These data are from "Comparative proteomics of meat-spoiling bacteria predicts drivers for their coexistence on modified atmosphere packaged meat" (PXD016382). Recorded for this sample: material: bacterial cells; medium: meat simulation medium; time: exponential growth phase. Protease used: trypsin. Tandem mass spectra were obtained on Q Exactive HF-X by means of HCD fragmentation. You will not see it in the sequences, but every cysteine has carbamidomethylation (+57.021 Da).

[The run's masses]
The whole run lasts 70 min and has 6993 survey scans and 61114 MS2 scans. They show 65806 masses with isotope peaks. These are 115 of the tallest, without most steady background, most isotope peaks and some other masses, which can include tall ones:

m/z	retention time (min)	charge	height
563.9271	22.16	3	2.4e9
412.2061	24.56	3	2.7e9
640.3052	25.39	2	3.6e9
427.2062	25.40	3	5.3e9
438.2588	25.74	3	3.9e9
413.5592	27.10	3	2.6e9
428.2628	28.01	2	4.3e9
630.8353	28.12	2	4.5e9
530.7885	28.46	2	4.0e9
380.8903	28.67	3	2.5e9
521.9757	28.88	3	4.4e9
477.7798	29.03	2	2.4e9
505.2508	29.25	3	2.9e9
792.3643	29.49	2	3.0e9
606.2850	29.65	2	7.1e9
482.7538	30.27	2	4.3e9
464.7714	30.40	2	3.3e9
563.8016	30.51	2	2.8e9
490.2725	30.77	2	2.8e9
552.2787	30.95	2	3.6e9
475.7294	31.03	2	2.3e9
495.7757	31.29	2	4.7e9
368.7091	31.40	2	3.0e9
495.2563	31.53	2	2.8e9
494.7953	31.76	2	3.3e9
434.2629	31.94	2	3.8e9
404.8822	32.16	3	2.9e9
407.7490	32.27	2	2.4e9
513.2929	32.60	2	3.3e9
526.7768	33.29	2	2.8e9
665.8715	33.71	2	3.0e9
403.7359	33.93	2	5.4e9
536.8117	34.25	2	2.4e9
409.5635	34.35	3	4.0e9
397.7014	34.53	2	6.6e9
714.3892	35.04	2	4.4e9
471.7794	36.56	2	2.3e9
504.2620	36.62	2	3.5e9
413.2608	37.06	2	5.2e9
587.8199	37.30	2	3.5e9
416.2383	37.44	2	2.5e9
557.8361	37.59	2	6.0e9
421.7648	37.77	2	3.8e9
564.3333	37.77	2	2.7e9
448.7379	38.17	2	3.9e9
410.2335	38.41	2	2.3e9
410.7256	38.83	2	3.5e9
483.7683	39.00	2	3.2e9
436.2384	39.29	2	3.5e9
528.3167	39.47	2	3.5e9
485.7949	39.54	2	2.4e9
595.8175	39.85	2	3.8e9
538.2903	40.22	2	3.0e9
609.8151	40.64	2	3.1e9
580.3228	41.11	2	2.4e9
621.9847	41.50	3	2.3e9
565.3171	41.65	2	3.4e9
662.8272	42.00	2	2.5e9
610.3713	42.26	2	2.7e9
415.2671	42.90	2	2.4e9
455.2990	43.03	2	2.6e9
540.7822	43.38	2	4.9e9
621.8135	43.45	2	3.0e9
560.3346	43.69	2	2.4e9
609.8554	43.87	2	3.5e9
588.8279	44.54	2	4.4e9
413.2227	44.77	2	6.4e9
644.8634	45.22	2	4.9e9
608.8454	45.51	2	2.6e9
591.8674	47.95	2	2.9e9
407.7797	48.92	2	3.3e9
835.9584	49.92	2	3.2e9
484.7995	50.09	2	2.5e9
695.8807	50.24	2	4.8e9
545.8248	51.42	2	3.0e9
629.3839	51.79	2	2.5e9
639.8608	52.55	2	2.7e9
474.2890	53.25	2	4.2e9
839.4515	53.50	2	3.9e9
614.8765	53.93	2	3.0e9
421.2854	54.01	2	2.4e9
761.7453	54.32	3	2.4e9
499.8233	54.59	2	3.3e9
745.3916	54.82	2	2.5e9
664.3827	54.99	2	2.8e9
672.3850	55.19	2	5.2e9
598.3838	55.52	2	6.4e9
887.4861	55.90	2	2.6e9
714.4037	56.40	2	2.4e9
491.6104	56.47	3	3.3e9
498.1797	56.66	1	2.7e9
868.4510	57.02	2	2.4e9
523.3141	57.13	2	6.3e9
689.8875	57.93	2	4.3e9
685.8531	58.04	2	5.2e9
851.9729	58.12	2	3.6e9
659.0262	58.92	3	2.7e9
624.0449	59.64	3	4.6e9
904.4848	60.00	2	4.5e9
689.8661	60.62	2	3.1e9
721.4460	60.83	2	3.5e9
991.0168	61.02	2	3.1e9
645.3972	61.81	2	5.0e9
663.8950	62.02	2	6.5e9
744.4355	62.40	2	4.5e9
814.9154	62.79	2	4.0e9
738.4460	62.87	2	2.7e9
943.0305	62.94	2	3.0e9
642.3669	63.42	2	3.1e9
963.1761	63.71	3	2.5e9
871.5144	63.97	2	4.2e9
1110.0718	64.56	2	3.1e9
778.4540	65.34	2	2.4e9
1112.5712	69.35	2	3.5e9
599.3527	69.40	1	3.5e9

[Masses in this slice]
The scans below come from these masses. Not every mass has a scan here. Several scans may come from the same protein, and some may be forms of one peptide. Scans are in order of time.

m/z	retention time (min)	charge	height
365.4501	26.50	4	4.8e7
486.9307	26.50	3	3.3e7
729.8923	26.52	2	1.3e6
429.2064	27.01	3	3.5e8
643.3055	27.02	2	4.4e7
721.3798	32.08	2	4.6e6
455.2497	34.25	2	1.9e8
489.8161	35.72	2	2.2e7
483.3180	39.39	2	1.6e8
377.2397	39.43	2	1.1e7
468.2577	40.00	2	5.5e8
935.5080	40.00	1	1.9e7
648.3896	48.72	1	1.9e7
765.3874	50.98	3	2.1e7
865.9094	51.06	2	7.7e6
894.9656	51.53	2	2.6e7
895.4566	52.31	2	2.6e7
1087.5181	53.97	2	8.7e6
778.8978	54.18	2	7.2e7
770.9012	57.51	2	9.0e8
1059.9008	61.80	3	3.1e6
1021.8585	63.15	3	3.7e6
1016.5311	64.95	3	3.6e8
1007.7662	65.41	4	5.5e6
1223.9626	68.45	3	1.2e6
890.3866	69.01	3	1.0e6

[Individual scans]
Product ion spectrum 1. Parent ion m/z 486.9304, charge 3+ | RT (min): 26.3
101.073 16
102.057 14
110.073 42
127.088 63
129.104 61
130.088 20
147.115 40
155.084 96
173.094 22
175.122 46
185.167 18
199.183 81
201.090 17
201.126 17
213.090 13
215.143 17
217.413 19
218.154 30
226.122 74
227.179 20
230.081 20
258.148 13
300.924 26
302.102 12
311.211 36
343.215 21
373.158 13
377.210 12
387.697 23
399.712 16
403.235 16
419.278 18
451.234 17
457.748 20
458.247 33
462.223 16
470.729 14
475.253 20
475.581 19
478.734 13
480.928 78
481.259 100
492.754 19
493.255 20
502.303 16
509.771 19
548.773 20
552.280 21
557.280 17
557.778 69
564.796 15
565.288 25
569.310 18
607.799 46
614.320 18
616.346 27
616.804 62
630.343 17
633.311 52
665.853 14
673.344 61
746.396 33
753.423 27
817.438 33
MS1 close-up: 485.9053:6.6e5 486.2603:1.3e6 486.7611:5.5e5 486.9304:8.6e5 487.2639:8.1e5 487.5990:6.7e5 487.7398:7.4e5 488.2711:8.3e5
Proposed peptides:
- QALQHQHNVLDR [99%]
Identified fragments:
101.073 → a1
110.073 → Imm-H
175.122 → y1
377.210 → y6^2
403.235 → y3
470.729 → b8-NH3^2
480.928 → precursor-H2O^3
481.259 → precursor-NH3^3
502.303 → y4
509.771 → y8^2
564.796 → y9-H2O^2
565.288 → y9-NH3^2
616.346 → y5
630.343 → y10^2
665.853 → y11^2
753.423 → y6

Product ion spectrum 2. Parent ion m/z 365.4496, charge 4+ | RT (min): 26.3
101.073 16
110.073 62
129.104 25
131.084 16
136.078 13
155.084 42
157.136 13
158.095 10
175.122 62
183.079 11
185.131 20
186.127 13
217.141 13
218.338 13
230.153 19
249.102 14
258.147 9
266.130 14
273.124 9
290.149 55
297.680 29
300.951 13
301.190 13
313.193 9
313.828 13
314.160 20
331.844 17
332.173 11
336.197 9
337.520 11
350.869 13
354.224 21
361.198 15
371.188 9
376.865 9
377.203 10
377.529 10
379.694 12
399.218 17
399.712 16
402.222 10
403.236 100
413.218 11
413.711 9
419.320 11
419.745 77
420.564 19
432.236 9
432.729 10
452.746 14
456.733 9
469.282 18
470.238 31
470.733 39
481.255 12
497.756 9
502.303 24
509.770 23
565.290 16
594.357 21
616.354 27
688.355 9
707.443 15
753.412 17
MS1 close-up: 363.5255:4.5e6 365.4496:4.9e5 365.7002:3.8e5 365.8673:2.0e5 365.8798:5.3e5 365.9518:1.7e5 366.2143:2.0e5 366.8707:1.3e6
Same neutral mass as scan 1, at another charge and at about the same time. Recurring here: scan 1's y1, y3, y4, y5, y6 and y8^2.
Proposed peptides:
- QALQHQHNVLDR [99%]
Identified fragments:
101.073 → a1
110.073 → Imm-H
158.095 → y1-NH3
175.122 → y1
183.079 → b2-NH3
273.124 → y2-NH3
290.149 → y2
313.193 → b3
403.236 → y3
413.218 → b7-H2O^2
413.711 → b7-NH3^2
420.564 → y10^3
432.236 → y7-H2O^2
432.729 → y7-NH3^2
470.238 → b8-H2O^2
470.733 → b8-NH3^2
502.303 → y4
509.770 → y8^2
565.290 → y9-NH3^2
616.354 → y5
753.412 → y6

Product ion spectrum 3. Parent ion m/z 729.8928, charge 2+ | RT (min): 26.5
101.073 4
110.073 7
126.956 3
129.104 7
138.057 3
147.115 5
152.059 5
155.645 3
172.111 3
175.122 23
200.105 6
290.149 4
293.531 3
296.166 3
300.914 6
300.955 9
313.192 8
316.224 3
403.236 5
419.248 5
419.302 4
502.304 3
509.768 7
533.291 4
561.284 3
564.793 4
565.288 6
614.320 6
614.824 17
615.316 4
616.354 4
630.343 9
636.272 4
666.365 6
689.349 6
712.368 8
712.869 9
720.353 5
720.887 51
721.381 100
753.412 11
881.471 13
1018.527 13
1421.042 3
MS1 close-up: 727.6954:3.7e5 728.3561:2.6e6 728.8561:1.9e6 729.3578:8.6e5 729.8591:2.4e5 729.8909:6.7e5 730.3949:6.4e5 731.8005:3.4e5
Same neutral mass as scan 1, at another charge and at about the same time. Shared peaks include that scan's y1, y3, y4, y5, y6, y8^2 and y10^2.
Proposed peptides:
- QALQHQHNVLDR [99%]
Identified fragments:
101.073 → a1
110.073 → Imm-H
172.111 → a2
175.122 → y1
200.105 → b2
290.149 → y2
296.166 → b3-NH3
313.192 → b3
403.236 → y3
502.304 → y4
509.768 → y8^2
561.284 → b5-NH3
564.793 → y9-H2O^2
565.288 → y9-NH3^2
616.354 → y5
630.343 → y10^2
689.349 → b6-NH3
720.887 → precursor-H2O^2
721.381 → precursor-NH3^2
753.412 → y6
881.471 → y7
1018.527 → y8

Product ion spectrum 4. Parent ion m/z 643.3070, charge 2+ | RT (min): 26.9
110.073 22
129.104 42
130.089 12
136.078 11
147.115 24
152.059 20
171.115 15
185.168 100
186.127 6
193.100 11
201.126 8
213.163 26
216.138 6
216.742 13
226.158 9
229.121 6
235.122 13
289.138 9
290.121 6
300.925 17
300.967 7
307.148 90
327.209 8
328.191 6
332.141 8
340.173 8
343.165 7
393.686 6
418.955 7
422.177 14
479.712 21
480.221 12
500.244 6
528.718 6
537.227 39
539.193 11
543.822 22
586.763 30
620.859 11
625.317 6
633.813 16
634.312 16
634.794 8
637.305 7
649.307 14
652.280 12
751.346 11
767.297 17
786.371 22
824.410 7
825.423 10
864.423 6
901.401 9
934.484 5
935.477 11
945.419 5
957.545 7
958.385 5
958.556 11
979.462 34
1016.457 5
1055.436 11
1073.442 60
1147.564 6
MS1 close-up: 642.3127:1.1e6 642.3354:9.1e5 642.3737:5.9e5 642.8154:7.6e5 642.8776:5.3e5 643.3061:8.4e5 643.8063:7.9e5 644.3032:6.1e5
Proposed peptides:
- LVDGDHNIDCK [99%]
Identified fragments:
110.073 → Imm-H
129.104 → y1-H2O
130.089 → y1-NH3
147.115 → y1
185.168 → a2
201.126 → int. ID-CO
213.163 → b2
229.121 → int. ID
289.138 → y2-H2O
290.121 → y2-NH3
307.148 → y2
328.191 → b3
343.165 → int. NID
393.686 → y6^2
422.177 → y3
479.712 → y8^2
500.244 → b5
528.718 → y9-NH3^2
537.227 → y9^2
586.763 → y10^2
634.794 → precursor-NH3^2
637.305 → b6
649.307 → y5
751.346 → b7
786.371 → y6
864.423 → b8
901.401 → y7
979.462 → b9
1055.436 → y9-H2O
1073.442 → y9

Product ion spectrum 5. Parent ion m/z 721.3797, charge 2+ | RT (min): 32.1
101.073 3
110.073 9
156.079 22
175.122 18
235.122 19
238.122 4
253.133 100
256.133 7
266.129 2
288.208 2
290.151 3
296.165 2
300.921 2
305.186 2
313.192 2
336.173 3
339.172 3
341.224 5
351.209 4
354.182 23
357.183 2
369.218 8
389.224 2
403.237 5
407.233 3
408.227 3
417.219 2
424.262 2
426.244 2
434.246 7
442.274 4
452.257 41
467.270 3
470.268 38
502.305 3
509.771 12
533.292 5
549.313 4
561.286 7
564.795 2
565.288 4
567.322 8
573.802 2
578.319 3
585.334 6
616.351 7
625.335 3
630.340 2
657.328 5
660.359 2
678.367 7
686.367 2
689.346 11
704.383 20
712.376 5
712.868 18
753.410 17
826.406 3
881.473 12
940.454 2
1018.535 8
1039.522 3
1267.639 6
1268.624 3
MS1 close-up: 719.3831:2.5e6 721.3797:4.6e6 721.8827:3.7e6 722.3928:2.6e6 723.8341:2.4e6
Relative to scan 2, this peptide measures about 17.02 Da lighter. Recurring here: that scan's y1, y2, y3, y4, y5, y6 and y8^2. Shifted by that mass: that scan's b3 to 296.165.
Proposed peptides:
- (pyro)-QALQHQHNVLDR [99%]
Identified fragments:
101.073 → Imm-Q
110.073 → Imm-H
175.122 → y1
290.151 → y2
296.165 → b3
313.192 → int. ALQ
336.173 → b6-H2O^2
403.237 → y3
502.305 → y4
509.771 → y8^2
533.292 → a5
561.286 → b5
564.795 → y9-H2O^2
565.288 → y9-NH3^2
573.802 → y9^2
616.351 → y5
630.340 → y10^2
689.346 → b6
712.376 → precursor-H2O^2
712.868 → precursor-NH3^2
753.410 → y6
826.406 → b7
881.473 → y7
940.454 → b8
1018.535 → y8
1039.522 → b9
1267.639 → b11

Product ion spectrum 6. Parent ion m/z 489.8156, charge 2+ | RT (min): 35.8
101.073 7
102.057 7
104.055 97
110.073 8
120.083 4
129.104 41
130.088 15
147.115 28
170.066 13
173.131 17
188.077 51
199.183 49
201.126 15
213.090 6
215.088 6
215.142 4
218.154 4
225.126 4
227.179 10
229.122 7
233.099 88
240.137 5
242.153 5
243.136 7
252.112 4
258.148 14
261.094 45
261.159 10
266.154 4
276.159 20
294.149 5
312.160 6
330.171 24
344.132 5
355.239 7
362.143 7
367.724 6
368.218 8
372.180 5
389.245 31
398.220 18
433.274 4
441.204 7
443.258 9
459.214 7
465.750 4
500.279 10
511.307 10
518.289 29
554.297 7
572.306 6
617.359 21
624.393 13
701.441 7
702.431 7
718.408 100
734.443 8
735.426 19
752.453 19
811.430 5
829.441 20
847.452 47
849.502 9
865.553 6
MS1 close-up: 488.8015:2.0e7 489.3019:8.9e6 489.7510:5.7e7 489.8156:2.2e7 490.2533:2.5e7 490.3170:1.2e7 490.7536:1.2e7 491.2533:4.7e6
Proposed peptides:
- IIQLIHNK [99%]
Identified fragments:
101.073 → Imm-Q
110.073 → Imm-H
129.104 → y1-H2O
130.088 → y1-NH3
147.115 → y1
199.183 → a2
227.179 → b2
261.159 → y2
355.239 → b3
368.218 → y6-NH3^2
398.220 → y3
433.274 → y7^2
511.307 → y4
624.393 → y5
701.441 → b6-NH3
735.426 → y6-NH3
752.453 → y6
Likely co-fragmented peptide: METVELEK [z=2] - b2 261.094, y2 276.159, b3 362.143, y3 389.245, y4 518.289, y5 617.359, y6 718.408, y7 847.452

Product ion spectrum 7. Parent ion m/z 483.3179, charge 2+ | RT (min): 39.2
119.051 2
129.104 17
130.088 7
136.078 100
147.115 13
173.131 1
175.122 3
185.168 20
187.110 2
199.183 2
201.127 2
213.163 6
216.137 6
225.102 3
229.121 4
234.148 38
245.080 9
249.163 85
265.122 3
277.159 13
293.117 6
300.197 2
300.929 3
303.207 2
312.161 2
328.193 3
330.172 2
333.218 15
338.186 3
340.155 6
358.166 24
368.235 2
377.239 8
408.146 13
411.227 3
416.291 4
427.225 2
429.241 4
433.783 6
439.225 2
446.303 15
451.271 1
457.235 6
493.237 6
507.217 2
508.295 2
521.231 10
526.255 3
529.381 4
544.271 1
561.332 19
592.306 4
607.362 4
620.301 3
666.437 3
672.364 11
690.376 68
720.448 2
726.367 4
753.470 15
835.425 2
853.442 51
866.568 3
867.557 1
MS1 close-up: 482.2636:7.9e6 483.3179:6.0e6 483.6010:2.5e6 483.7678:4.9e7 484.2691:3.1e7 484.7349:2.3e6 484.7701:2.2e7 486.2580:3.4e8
Proposed peptides:
- VLSHLLGVK [90%]
Identified fragments:
129.104 → y1-H2O
130.088 → y1-NH3
147.115 → y1
185.168 → a2
213.163 → b2
300.197 → b3
303.207 → y3
368.235 → y7-H2O^2
377.239 → y7^2
416.291 → y4
433.783 → y8^2
529.381 → y5
666.437 → y6
720.448 → b7
753.470 → y7
866.568 → y8
Likely co-fragmented peptide: LYEDLVSK [z=2] - y2 234.148, b2 277.159, y3 333.218, y4 446.303, b4 521.231, y5 561.332, y6 690.376, y7 853.442

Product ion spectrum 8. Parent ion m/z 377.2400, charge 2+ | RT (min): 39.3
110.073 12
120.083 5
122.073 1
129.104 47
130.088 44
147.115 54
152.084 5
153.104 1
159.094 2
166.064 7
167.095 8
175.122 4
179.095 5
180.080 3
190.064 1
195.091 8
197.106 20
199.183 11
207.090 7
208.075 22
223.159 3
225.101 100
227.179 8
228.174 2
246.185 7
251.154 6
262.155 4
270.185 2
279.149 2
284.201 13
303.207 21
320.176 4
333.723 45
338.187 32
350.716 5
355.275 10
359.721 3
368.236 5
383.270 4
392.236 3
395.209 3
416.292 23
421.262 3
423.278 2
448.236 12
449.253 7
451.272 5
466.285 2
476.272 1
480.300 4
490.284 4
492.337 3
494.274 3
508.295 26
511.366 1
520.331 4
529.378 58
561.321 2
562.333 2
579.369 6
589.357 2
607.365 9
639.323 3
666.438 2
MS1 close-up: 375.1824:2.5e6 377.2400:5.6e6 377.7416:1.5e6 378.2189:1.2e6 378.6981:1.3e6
Against scan 7, this peptide measures about 212.16 Da lighter. The peaks in common include that scan's y1, y3, y4, y5 and y6. Moved by the same mass: scan 7's b7 to 508.295 (b5 here).
Proposed peptides:
- SHLLGVK [99%]
Identified fragments:
110.073 → Imm-H
129.104 → y1-H2O
130.088 → y1-NH3
147.115 → y1
197.106 → a2
199.183 → int. LL-CO
207.090 → b2-H2O
223.159 → int. HL-CO
225.101 → b2
227.179 → int. LL
228.174 → y2-H2O
246.185 → y2
251.154 → int. HL
270.185 → int. LGV
284.201 → int. LLG
303.207 → y3
320.176 → b3-H2O
333.723 → y6^2
338.187 → b3
368.236 → precursor-H2O^2
383.270 → int. LLGV
416.292 → y4
421.262 → int. HLLG
423.278 → a4
451.272 → b4
480.300 → a5
490.284 → b5-H2O
508.295 → b5
529.378 → y5
579.369 → a6
589.357 → b6-H2O
607.365 → b6
666.438 → y6

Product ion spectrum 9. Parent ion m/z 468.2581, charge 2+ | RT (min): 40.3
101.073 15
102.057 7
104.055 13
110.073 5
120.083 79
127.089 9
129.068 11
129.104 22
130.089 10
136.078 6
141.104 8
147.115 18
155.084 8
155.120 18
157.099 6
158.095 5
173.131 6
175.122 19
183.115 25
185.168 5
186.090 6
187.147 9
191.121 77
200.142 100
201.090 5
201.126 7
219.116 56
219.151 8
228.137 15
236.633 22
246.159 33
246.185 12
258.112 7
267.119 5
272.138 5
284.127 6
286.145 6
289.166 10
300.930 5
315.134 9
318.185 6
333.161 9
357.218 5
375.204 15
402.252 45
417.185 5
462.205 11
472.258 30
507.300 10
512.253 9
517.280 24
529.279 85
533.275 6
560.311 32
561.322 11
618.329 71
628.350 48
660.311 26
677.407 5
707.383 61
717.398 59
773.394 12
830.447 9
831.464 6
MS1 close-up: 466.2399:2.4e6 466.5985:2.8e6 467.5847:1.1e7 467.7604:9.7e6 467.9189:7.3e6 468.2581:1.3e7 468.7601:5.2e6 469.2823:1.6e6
Proposed peptides:
- AFVTDIGGR [99%]
Identified fragments:
120.083 → Imm-F
158.095 → y1-NH3
175.122 → y1
191.121 → a2
219.116 → b2
228.137 → int. IGG
272.138 → y3-NH3
286.145 → int. DIG
289.166 → y3
318.185 → b3
402.252 → y4
517.280 → y5
618.329 → y6
717.398 → y7

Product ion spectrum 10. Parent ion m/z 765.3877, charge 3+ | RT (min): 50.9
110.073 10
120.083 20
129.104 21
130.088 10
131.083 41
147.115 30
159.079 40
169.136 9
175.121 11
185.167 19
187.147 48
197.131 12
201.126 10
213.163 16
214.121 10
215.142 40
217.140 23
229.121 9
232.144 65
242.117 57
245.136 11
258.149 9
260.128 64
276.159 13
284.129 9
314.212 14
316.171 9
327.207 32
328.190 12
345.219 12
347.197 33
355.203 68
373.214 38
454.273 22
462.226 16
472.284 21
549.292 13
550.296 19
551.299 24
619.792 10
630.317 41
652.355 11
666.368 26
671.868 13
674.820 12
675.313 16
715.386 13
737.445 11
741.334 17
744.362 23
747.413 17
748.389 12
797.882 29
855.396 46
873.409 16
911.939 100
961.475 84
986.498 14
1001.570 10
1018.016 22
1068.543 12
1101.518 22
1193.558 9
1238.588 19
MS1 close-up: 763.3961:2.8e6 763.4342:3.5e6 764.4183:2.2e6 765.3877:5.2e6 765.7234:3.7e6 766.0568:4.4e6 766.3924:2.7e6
Proposed peptides:
- SATLVIDIDQHDLENPADAEK [99%]
Identified fragments:
110.073 → Imm-H
129.104 → y1-H2O
130.088 → y1-NH3
131.083 → a2
147.115 → y1
159.079 → b2
185.167 → int. LV-CO
187.147 → int. TL-CO
197.131 → int. TL-H2O
201.126 → int. ID-CO
213.163 → int. LV
215.142 → int. TL
229.121 → int. ID
242.117 → b3-H2O
258.149 → y2-H2O
260.128 → b3
276.159 → y2
284.129 → int. PAD
314.212 → int. TLV
328.190 → int. VID
345.219 → a4
347.197 → y3
355.203 → b4-H2O
373.214 → b4
454.273 → b5-H2O
462.226 → y4
472.284 → b5
619.792 → y11^2
630.317 → y6
674.820 → y12-H2O^2
675.313 → y12-NH3^2
741.334 → y13^2
744.362 → y7
797.882 → y14^2
855.396 → y15^2
873.409 → y8
911.939 → y16^2
961.475 → y17^2
986.498 → y9
1018.016 → y18^2
1068.543 → y19^2
1101.518 → y10
1238.588 → y11

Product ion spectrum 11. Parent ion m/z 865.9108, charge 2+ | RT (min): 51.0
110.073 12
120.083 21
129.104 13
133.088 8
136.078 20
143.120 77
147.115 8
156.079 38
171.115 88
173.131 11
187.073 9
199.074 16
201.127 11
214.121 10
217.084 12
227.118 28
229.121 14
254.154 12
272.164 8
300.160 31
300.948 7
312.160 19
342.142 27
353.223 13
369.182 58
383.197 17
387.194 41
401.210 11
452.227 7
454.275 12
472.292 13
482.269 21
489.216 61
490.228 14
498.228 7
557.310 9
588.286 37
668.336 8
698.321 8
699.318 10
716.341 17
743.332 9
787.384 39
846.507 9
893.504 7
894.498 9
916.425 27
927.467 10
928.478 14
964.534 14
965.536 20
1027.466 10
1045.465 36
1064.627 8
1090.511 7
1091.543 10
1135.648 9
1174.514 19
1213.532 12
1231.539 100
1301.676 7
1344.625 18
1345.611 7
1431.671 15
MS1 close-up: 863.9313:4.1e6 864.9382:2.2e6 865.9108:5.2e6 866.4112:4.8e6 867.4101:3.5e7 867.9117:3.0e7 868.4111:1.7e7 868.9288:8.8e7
Proposed peptides:
- AVESLGEEEAQVFDAH [99%]
Identified fragments:
110.073 → Imm-H
120.083 → Imm-F
143.120 → a2
156.079 → y1
171.115 → b2
173.131 → int. SL-CO
187.073 → int. GE
199.074 → int. ES-H2O
201.127 → int. SL
217.084 → int. ES
227.118 → y2
229.121 → int. VE
272.164 → a3
300.160 → b3
342.142 → y3
369.182 → b4-H2O
387.194 → b4
482.269 → b5-H2O
489.216 → y4
588.286 → y5
668.336 → b7-H2O
699.318 → y6-NH3
716.341 → y6
787.384 → y7
916.425 → y8
1027.466 → y9-H2O
1045.465 → y9
1174.514 → y10
1213.532 → y11-H2O
1231.539 → y11
1344.625 → y12
1431.671 → y13

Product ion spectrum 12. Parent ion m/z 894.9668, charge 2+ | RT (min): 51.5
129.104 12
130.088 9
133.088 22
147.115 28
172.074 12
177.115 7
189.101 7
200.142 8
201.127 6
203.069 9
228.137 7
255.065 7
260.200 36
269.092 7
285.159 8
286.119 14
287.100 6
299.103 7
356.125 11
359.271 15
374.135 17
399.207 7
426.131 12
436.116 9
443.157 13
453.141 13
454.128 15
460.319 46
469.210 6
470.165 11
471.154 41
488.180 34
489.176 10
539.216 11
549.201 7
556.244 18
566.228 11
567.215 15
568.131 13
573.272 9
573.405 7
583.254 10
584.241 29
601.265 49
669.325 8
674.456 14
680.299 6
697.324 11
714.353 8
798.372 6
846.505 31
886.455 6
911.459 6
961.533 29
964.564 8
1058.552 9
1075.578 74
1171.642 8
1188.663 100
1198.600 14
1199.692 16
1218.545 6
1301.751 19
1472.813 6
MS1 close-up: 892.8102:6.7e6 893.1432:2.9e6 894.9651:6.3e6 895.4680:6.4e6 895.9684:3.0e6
Proposed peptides:
- DSNGNILNDGDTITVIK [99%]
Identified fragments:
129.104 → y1-H2O
130.088 → y1-NH3
147.115 → y1
172.074 → int. NG
200.142 → int. NI-CO
201.127 → int. TV
203.069 → b2
228.137 → int. NI
260.200 → y2
285.159 → int. GNI
286.119 → int. NGN
287.100 → int. NDG
299.103 → b3-H2O
356.125 → b4-H2O
359.271 → y3
374.135 → b4
399.207 → int. NGNI
460.319 → y4
470.165 → b5-H2O
471.154 → b5-NH3
488.180 → b5
573.272 → a6
573.405 → y5
583.254 → b6-H2O
584.241 → b6-NH3
601.265 → b6
674.456 → y6
697.324 → b7-NH3
714.353 → b7
846.505 → y8
886.455 → precursor-NH3^2
961.533 → y9
1058.552 → y10-NH3
1075.578 → y10
1171.642 → y11-NH3
1188.663 → y11
1301.751 → y12
1472.813 → y14

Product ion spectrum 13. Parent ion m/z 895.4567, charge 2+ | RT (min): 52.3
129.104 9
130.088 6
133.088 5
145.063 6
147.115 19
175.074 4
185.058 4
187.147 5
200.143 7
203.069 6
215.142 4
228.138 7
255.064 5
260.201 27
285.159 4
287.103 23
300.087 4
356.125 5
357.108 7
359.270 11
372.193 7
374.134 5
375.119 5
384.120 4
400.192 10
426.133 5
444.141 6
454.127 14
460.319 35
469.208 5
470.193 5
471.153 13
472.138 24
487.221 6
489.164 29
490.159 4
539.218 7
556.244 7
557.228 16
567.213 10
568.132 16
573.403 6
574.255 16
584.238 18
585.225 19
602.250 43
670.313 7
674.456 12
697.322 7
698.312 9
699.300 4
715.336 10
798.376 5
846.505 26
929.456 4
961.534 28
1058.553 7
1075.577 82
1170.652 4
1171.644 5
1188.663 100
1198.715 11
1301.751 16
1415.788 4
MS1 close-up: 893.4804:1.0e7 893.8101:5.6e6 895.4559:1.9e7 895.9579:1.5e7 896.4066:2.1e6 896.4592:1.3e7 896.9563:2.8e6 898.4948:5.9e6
Compared with scan 12, this peptide measures about 0.98 Da heavier. Recurring here: that scan's y4, y5, y6, y8, y9, y10, y11 and y12. Shifted by that mass: scan 12's b4 to 375.119, b5 to 489.164, b6 to 602.250, b7 to 715.336.
Proposed peptides:
- DSN(deam)GNILNDGDTITVIK [98%]
Identified fragments:
129.104 → y1-H2O
130.088 → y1-NH3
147.115 → y1
175.074 → a2
185.058 → b2-H2O
187.147 → int. TI-CO
200.143 → int. NI-CO
203.069 → b2
215.142 → int. TI
228.138 → int. NI
260.201 → y2
285.159 → int. GNI
287.103 → int. N(deam)GN
300.087 → b3-H2O
357.108 → b4-H2O
359.270 → y3
374.134 → int. SN(deam)GN
375.119 → b4
460.319 → y4
471.153 → b5-H2O
472.138 → b5-NH3
489.164 → b5
573.403 → y5
574.255 → a6
584.238 → b6-H2O
585.225 → b6-NH3
602.250 → b6
674.456 → y6
697.322 → b7-H2O
698.312 → b7-NH3
715.336 → b7
846.505 → y8
961.534 → y9
1058.553 → y10-NH3
1075.577 → y10
1170.652 → y11-H2O
1171.644 → y11-NH3
1188.663 → y11
1301.751 → y12
1415.788 → y13

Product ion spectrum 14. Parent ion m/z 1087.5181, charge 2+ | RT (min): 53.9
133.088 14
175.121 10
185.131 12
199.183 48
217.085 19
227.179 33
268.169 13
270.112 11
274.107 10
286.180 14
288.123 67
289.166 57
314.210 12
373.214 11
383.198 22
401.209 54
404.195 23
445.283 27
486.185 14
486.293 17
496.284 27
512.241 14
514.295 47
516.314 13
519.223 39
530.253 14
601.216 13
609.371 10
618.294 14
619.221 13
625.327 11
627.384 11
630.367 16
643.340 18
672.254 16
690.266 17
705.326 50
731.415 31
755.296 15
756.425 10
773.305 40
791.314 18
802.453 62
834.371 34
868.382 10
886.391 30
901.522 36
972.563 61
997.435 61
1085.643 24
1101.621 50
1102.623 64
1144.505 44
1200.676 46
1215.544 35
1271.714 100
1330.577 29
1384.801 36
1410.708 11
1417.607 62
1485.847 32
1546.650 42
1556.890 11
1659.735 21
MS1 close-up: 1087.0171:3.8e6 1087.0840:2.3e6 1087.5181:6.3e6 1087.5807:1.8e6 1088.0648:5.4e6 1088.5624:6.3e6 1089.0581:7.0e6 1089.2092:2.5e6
Proposed peptides:
- LISEALESDAFYESVDDNR picked at isotope +1 [99%]
Identified fragments:
175.121 → y1
199.183 → a2
227.179 → b2
270.112 → int. SEA-H2O
274.107 → int. SDA
288.123 → int. SEA
289.166 → y2
314.210 → b3
401.209 → int. ISEA
404.195 → y3
496.284 → b5-H2O
514.295 → b5
519.223 → y4
609.371 → b6-H2O
618.294 → y5
627.384 → b6
705.326 → y6
756.425 → b7
834.371 → y7
997.435 → y8
1144.505 → y9
1215.544 → y10
1330.577 → y11
1417.607 → y12
1546.650 → y13
1659.735 → y14

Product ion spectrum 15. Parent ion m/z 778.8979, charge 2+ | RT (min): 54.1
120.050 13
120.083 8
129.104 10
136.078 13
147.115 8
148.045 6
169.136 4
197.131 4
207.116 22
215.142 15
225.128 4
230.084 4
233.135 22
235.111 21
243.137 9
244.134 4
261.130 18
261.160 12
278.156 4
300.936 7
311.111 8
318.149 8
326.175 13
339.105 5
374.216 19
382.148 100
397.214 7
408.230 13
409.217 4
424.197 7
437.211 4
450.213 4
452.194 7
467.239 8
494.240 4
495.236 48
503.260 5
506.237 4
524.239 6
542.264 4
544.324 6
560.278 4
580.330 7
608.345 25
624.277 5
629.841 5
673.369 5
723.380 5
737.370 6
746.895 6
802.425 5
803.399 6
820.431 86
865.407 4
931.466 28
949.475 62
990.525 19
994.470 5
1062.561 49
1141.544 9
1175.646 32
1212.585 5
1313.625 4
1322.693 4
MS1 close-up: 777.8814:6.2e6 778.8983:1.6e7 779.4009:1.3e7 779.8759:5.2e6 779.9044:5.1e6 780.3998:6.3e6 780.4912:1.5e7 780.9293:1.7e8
Proposed peptides:
- AYM(ox)LIEPDLSFNK [99%]
Identified fragments:
120.083 → Imm-F
129.104 → y1-H2O
136.078 → Imm-Y
147.115 → y1
207.116 → a2
215.142 → int. IE-CO
225.128 → int. IE-H2O
233.135 → int. M(ox)L-CO
235.111 → b2
243.137 → int. IE
244.134 → y2-NH3
261.130 → int. M(ox)L
261.160 → y2
311.111 → int. YM(ox)
318.149 → b3-CH4SO
326.175 → int. PDL
374.216 → int. M(ox)LI
382.148 → b3
408.230 → y3
424.197 → int. YM(ox)L
467.239 → a4
495.236 → b4
503.260 → int. M(ox)LIE
544.324 → b5-CH4SO
560.278 → int. PDLSF
608.345 → y5
673.369 → b6-CH4SO
723.380 → y6
737.370 → b6
746.895 → precursor-CH4SO^2
802.425 → y7-H2O
803.399 → y7-NH3
820.431 → y7
931.466 → y8-H2O
949.475 → y8
1062.561 → y9
1175.646 → y10
1322.693 → y11

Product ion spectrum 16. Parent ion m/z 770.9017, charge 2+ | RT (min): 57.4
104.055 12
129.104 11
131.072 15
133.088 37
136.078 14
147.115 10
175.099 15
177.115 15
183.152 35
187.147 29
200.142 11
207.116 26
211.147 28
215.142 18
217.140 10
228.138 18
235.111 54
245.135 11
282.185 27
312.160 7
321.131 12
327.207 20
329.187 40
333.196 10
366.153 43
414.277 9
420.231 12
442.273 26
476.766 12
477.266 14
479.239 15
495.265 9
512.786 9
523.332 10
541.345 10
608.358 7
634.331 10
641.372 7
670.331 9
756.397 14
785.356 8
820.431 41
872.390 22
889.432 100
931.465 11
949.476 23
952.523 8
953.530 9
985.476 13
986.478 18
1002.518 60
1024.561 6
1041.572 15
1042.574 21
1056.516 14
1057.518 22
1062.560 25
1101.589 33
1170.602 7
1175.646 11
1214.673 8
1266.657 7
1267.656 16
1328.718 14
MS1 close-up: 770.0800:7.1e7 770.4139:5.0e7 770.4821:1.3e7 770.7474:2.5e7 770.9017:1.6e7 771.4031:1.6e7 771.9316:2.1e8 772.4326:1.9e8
Against scan 15, this peptide measures about 15.99 Da lighter. Shared peaks include that scan's b2, y1, y7, y8, y9 and y10. Shifted by that mass: scan 15's b3 to 366.153, b4 to 479.239.
Proposed peptides:
- AYMLIEPDLSFNK [99%]
Identified fragments:
104.055 → Imm-M
129.104 → y1-H2O
136.078 → Imm-Y
147.115 → y1
207.116 → a2
235.111 → b2
366.153 → b3
479.239 → b4
495.265 → y4
820.431 → y7
931.465 → y8-H2O
949.476 → y8
1062.560 → y9
1175.646 → y10

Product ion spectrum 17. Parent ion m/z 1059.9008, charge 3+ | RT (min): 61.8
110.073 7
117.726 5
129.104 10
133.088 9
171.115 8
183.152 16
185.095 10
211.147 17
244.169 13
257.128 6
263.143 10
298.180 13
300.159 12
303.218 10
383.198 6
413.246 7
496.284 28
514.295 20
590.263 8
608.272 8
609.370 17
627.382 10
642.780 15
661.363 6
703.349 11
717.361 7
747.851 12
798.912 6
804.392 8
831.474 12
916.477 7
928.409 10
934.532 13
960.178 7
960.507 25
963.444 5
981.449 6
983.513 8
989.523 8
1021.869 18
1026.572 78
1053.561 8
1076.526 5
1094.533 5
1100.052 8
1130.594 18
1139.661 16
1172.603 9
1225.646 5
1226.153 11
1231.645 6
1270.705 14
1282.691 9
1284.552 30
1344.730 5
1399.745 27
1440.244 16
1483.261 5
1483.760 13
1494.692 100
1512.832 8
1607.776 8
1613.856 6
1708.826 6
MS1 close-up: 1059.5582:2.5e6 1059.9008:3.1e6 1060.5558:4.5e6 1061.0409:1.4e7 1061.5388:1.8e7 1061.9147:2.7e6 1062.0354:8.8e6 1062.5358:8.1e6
Proposed peptides:
- LPSPSMINEEVIVVAHDLTPSDTAQLDRK picked at isotope +2 [75%]
- LPSPSMIN(deam)EEVIVVAHDLTPSDTAQLDRK picked at isotope +1 [15%]
A deamidated peptide is hard to tell from a heavier isotope of the unmodified one.
Identified fragments for the leading candidate:
110.073 → Imm-H
129.104 → y1-H2O
183.152 → a2
211.147 → b2
298.180 → b3
303.218 → y2
798.912 → y14^2
831.474 → y7
916.477 → b17^2
1053.561 → precursor-NH3^3
1130.594 → y10
1225.646 → y22^2
1226.153 → y22^2 M+1
1231.645 → y11
1344.730 → y12
1483.261 → y27^2
1483.760 → y27^2 M+1

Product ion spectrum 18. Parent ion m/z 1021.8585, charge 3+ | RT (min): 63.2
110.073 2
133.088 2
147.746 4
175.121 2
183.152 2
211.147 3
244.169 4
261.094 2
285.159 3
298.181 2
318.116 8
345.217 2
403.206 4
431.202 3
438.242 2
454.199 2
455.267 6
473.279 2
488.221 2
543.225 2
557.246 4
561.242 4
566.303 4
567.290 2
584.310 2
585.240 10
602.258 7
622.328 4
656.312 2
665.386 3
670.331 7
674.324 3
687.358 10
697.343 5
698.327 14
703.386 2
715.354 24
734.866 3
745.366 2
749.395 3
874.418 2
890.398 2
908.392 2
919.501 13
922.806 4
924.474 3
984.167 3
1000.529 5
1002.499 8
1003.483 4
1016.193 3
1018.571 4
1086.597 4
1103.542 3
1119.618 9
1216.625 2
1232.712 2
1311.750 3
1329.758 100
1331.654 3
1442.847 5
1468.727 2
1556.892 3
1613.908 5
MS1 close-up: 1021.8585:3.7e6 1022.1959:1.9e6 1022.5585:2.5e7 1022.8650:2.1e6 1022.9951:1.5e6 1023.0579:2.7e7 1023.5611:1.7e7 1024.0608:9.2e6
Proposed peptides:
- LPSPSM(ox)INEEVIVVAHDLTPSDTAQLDR [90%]
Identified fragments:
110.073 → Imm-H
175.121 → y1
183.152 → a2
211.147 → b2
298.181 → b3
703.386 → y6
734.866 → y13^2
922.806 → y25^3
924.474 → b17^2
984.167 → y27^3
1000.529 → precursor-CH4SO^3
1002.499 → y9
1016.193 → precursor-NH3^3
1103.542 → y10
1216.625 → y11
1331.654 → y12
1468.727 → y13

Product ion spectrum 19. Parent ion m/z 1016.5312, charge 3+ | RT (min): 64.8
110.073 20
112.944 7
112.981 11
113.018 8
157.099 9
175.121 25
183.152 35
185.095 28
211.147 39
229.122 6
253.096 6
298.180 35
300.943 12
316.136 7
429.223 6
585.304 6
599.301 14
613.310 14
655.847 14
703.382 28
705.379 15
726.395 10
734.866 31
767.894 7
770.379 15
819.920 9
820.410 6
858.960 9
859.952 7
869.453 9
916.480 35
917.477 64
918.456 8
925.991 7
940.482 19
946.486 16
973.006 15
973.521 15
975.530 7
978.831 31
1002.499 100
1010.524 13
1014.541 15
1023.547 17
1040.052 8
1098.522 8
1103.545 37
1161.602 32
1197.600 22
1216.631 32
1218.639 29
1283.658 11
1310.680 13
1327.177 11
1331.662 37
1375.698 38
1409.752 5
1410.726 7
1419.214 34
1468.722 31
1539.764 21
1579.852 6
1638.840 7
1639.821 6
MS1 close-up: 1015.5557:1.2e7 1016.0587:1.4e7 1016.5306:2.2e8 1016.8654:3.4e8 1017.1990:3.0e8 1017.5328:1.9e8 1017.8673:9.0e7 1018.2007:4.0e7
Compared with scan 18, this peptide measures about 15.98 Da lighter. The peaks in common include scan 18's y1, y6, y9, y10, y11, y12, y13 and y13^2. Shifted by that mass, divided by the ion's charge: that scan's b17^2 to 916.480, y27^3 to 978.831.
Proposed peptides:
- LPSPSMINEEVIVVAHDLTPSDTAQLDR [90%]
- PLSPSMINEEVIVVAHDLTPSDTAQLDR [10%]
The order of two neighbouring residues is in doubt.
Identified fragments for the leading candidate:
110.073 → Imm-H
157.099 → int. PS-CO
175.121 → y1
183.152 → a2
185.095 → int. PS
211.147 → b2
229.122 → int. EV
253.096 → int. HD
298.180 → b3
316.136 → int. PSM
429.223 → int. PSMI
585.304 → y5-NH3
613.310 → b6
703.382 → y6
726.395 → b7
734.866 → y13^2
770.379 → y14^2
819.920 → y15^2
858.960 → b16^2
869.453 → y16^2
916.480 → b17^2
917.477 → y17-NH3^2
925.991 → y17^2
946.486 → y26^3
975.530 → y18^2
978.831 → y27^3
1002.499 → y9
1010.524 → precursor-H2O^3
1014.541 → b19-H2O^2
1023.547 → b19^2
1040.052 → y19^2
1098.522 → b10
1103.545 → y10
1161.602 → y21^2
1197.600 → b11
1216.631 → y11
1283.658 → y23^2
1310.680 → b12
1327.177 → y24^2
1331.662 → y12
1375.698 → y25^2
1409.752 → b13
1419.214 → y26^2
1468.722 → y13
1539.764 → y14
1579.852 → b15
1638.840 → y15

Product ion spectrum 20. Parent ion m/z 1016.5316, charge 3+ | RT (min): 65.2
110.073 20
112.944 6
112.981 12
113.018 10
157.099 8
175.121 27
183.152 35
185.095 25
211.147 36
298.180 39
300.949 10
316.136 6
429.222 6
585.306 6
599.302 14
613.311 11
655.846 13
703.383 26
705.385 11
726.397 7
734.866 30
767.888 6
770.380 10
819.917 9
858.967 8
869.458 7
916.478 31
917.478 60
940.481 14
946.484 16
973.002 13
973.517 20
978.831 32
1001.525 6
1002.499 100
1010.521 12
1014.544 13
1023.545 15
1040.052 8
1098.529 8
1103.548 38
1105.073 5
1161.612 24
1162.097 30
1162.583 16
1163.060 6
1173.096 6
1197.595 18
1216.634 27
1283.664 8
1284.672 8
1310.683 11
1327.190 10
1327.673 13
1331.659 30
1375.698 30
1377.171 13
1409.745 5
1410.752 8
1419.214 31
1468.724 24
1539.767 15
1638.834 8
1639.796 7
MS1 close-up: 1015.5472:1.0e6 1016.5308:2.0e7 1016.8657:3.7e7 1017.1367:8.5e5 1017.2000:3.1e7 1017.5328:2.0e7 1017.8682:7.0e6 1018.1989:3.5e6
The same precursor as scan 19 and at about the same time. Recurring here: that scan's y19^2, y21^2, y23^2, y24^2, y25^2, y26^2, y26^3 and y27^3.
Proposed peptides:
- LPSPSMINEEVIVVAHDLTPSDTAQLDR [95%]
Identified fragments:
110.073 → Imm-H
157.099 → int. PS-CO
175.121 → y1
183.152 → a2
185.095 → int. PS
211.147 → b2
298.180 → b3
316.136 → int. PSM
429.222 → int. PSMI
585.306 → y5-NH3
613.311 → b6
703.383 → y6
726.397 → b7
734.866 → y13^2
770.380 → y14^2
819.917 → y15^2
858.967 → b16^2
869.458 → y16^2
916.478 → b17^2
917.478 → y17-NH3^2
946.484 → y26^3
978.831 → y27^3
1002.499 → y9
1010.521 → precursor-H2O^3
1014.544 → b19-H2O^2
1023.545 → b19^2
1040.052 → y19^2
1098.529 → b10
1103.548 → y10
1161.612 → y21^2
1173.096 → b22^2
1197.595 → b11
1216.634 → y11
1283.664 → y23^2
1310.683 → b12
1327.190 → y24^2
1331.659 → y12
1375.698 → y25^2
1409.745 → b13
1410.752 → b13 M+1
1419.214 → y26^2
1468.724 → y13
1539.767 → y14
1638.834 → y15

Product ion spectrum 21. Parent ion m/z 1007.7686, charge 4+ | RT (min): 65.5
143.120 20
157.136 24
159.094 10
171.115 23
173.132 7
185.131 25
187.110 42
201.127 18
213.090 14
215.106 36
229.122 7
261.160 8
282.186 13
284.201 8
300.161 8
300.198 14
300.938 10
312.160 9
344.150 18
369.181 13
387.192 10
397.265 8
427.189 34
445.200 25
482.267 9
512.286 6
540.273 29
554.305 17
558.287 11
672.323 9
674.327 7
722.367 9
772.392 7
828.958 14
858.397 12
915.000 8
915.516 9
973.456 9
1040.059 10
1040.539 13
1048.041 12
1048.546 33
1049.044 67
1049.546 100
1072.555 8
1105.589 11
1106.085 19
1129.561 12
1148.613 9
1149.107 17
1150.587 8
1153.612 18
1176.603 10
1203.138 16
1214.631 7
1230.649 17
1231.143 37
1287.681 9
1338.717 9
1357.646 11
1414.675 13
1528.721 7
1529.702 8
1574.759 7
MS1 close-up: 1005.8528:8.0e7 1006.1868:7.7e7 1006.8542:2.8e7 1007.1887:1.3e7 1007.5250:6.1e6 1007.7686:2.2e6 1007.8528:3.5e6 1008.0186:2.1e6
Proposed peptides:
- AVESLGEEEAQVFDAHLMVLSDPELIGSIESNIKDNK picked at isotope +1 [60%]
Identified fragments:
143.120 → a2
171.115 → b2
261.160 → y2
300.161 → b3
369.181 → b4-H2O
387.192 → b4
482.267 → b5-H2O
828.958 → y15^2
1176.603 → y32^3

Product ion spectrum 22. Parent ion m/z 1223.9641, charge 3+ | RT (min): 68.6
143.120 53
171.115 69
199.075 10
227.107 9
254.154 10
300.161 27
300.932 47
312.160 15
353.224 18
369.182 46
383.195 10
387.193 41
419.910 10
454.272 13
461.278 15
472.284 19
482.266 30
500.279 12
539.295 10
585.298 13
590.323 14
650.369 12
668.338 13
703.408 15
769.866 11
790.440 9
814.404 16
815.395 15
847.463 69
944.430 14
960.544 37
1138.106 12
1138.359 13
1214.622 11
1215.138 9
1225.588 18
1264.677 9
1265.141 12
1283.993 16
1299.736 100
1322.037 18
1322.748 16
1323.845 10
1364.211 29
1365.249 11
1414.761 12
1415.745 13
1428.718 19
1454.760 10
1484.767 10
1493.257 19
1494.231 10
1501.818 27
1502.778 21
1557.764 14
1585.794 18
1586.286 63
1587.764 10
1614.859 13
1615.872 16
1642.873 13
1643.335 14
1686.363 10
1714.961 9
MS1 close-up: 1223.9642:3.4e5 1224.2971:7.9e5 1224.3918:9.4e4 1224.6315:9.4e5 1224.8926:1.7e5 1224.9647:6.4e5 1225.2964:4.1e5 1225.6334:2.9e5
Compared with scan 11, the neutral mass is about 1939.06 Da heavier. Shared peaks include that scan's b2, b3 and b4.
Proposed peptides:
- AVESLGEEEAQVFDAHLMVLSDPELIGSIESNIK [90%]
Identified fragments:
143.120 → a2
171.115 → b2
227.107 → int. PE
300.161 → b3
369.182 → b4-H2O
387.193 → b4
461.278 → y4
472.284 → a5
482.266 → b5-H2O
500.279 → b5
539.295 → b6-H2O
590.323 → y5
650.369 → y12^2
668.338 → b7-H2O
703.408 → y6
790.440 → y7
815.395 → b8
847.463 → y8
944.430 → b9
960.544 → y9
1225.588 → b23-H2O^2
1299.736 → y12
1414.761 → y13
1484.767 → y14-NH3
1585.794 → y29^2
1586.286 → y29^2 M+1
1614.859 → y15
1615.872 → y15 M+1

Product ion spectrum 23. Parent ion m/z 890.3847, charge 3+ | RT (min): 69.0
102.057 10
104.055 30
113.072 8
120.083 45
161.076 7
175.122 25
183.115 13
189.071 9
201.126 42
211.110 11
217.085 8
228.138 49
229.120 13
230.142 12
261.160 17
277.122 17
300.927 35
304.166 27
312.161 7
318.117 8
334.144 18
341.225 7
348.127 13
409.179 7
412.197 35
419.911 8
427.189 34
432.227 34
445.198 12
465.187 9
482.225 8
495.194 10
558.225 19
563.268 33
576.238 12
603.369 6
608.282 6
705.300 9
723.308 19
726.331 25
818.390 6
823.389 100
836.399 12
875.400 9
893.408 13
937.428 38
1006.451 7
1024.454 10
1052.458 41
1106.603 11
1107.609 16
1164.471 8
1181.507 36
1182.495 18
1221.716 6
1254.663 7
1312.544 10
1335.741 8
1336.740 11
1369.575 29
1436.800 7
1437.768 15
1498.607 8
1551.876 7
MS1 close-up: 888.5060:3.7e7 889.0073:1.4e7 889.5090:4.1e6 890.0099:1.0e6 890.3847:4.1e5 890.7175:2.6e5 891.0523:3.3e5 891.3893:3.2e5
Proposed peptides:
- EVTDMFIGMFEGMEDNPYMQER [99%]
Identified fragments:
102.057 → a1
104.055 → Imm-M
120.083 → Imm-F
161.076 → int. GM-CO
175.122 → y1
189.071 → int. GM
201.126 → a2
211.110 → b2-H2O
217.085 → int. TD
229.120 → b2
277.122 → int. FE
304.166 → y2
312.161 → b3-H2O
318.117 → int. EGM
334.144 → int. FEG
348.127 → int. TDM
412.197 → y6^2
427.189 → b4-H2O
432.227 → y3
445.198 → b4
465.187 → int. GMFE
495.194 → int. TDMF
558.225 → b5-H2O
563.268 → y4
576.238 → b5
705.300 → b6-H2O
723.308 → b6
726.331 → y5
818.390 → b7-H2O
823.389 → y6
836.399 → b7
875.400 → b8-H2O
893.408 → b8
937.428 → y7
1006.451 → b9-H2O
1024.454 → b9
1052.458 → y8
1164.471 → y9-NH3
1181.507 → y9
1312.544 → y10
1369.575 → y11
1498.607 → y12

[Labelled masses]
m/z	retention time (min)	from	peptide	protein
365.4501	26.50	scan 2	QALQHQHNVLDR	Deoxynucleoside kinase (A0AAW8R714)
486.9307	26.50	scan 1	QALQHQHNVLDR	Deoxynucleoside kinase (A0AAW8R714)
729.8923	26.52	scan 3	QALQHQHNVLDR	Deoxynucleoside kinase (A0AAW8R714)
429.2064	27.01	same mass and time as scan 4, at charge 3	LVDGDHNIDCK	Alkylphosphonate utilization protein (A0A2R7ZRJ2)
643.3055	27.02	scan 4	LVDGDHNIDCK	Alkylphosphonate utilization protein (A0A2R7ZRJ2)
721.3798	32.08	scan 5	(pyro)-QALQHQHNVLDR	Deoxynucleoside kinase (A0AAW8R714)
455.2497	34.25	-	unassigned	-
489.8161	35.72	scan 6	IIQLIHNK	Deoxynucleoside kinase (A0AAW8R714)
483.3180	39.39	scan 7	VLSHLLGVK	ptsP
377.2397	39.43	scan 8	SHLLGVK	ptsP
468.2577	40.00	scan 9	AFVTDIGGR	ptsP
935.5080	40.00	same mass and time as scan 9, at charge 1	AFVTDIGGR	ptsP
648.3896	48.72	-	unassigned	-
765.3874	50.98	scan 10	SATLVIDIDQHDLENPADAEK	Deoxynucleoside kinase (A0AAW8R714)
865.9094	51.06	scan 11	AVESLGEEEAQVFDAH	ptsP
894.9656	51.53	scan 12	DSNGNILNDGDTITVIK	Alkylphosphonate utilization protein (A0A2R7ZRJ2)
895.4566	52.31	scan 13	DSN(deam)GNILNDGDTITVIK	Alkylphosphonate utilization protein (A0A2R7ZRJ2)
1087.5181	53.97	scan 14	LISEALESDAFYESVDDNR picked at isotope +1	Deoxynucleoside kinase (A0AAW8R714)
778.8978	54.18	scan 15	AYM(ox)LIEPDLSFNK	ptsP
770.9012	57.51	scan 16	AYMLIEPDLSFNK	ptsP
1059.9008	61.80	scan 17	LPSPSMINEEVIVVAHDLTPSDTAQLDRK picked at isotope +2 (uncertain)	ptsP
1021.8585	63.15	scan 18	LPSPSM(ox)INEEVIVVAHDLTPSDTAQLDR	ptsP
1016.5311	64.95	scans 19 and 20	LPSPSMINEEVIVVAHDLTPSDTAQLDR	ptsP
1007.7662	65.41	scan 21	AVESLGEEEAQVFDAHLMVLSDPELIGSIESNIKDNK picked at isotope +1 (uncertain)	ptsP, if the peptide is right
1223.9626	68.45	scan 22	AVESLGEEEAQVFDAHLMVLSDPELIGSIESNIK	ptsP
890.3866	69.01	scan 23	EVTDMFIGMFEGMEDNPYMQER	ptsP

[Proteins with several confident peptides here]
- Scans 1, 2, 3, 5, 6, 10 and 14: 4 peptides of Deoxynucleoside kinase (MX635_03970, A0AAW8R714). These scans cover residues 25-43, 73-84 and 183-211 of its 216 residues.
- Scans 4, 12 and 13: 2 peptides of Alkylphosphonate utilization protein (CKN69_03315, A0A2R7ZRJ2). These scans cover residues 47-63 and 85-95 of its 112 residues.
- Scans 7, 8, 9, 11, 15, 16, 17, 18, 19, 20, 22 and 23: 9 peptides of Phosphoenolpyruvate-protein phosphotransferase (ptsP, A0A5F0N0H4). These scans cover residues 19-31, 62-95, 107-128, 139-176 and 180-188 of its 573 residues. Scan 21 may belong here too.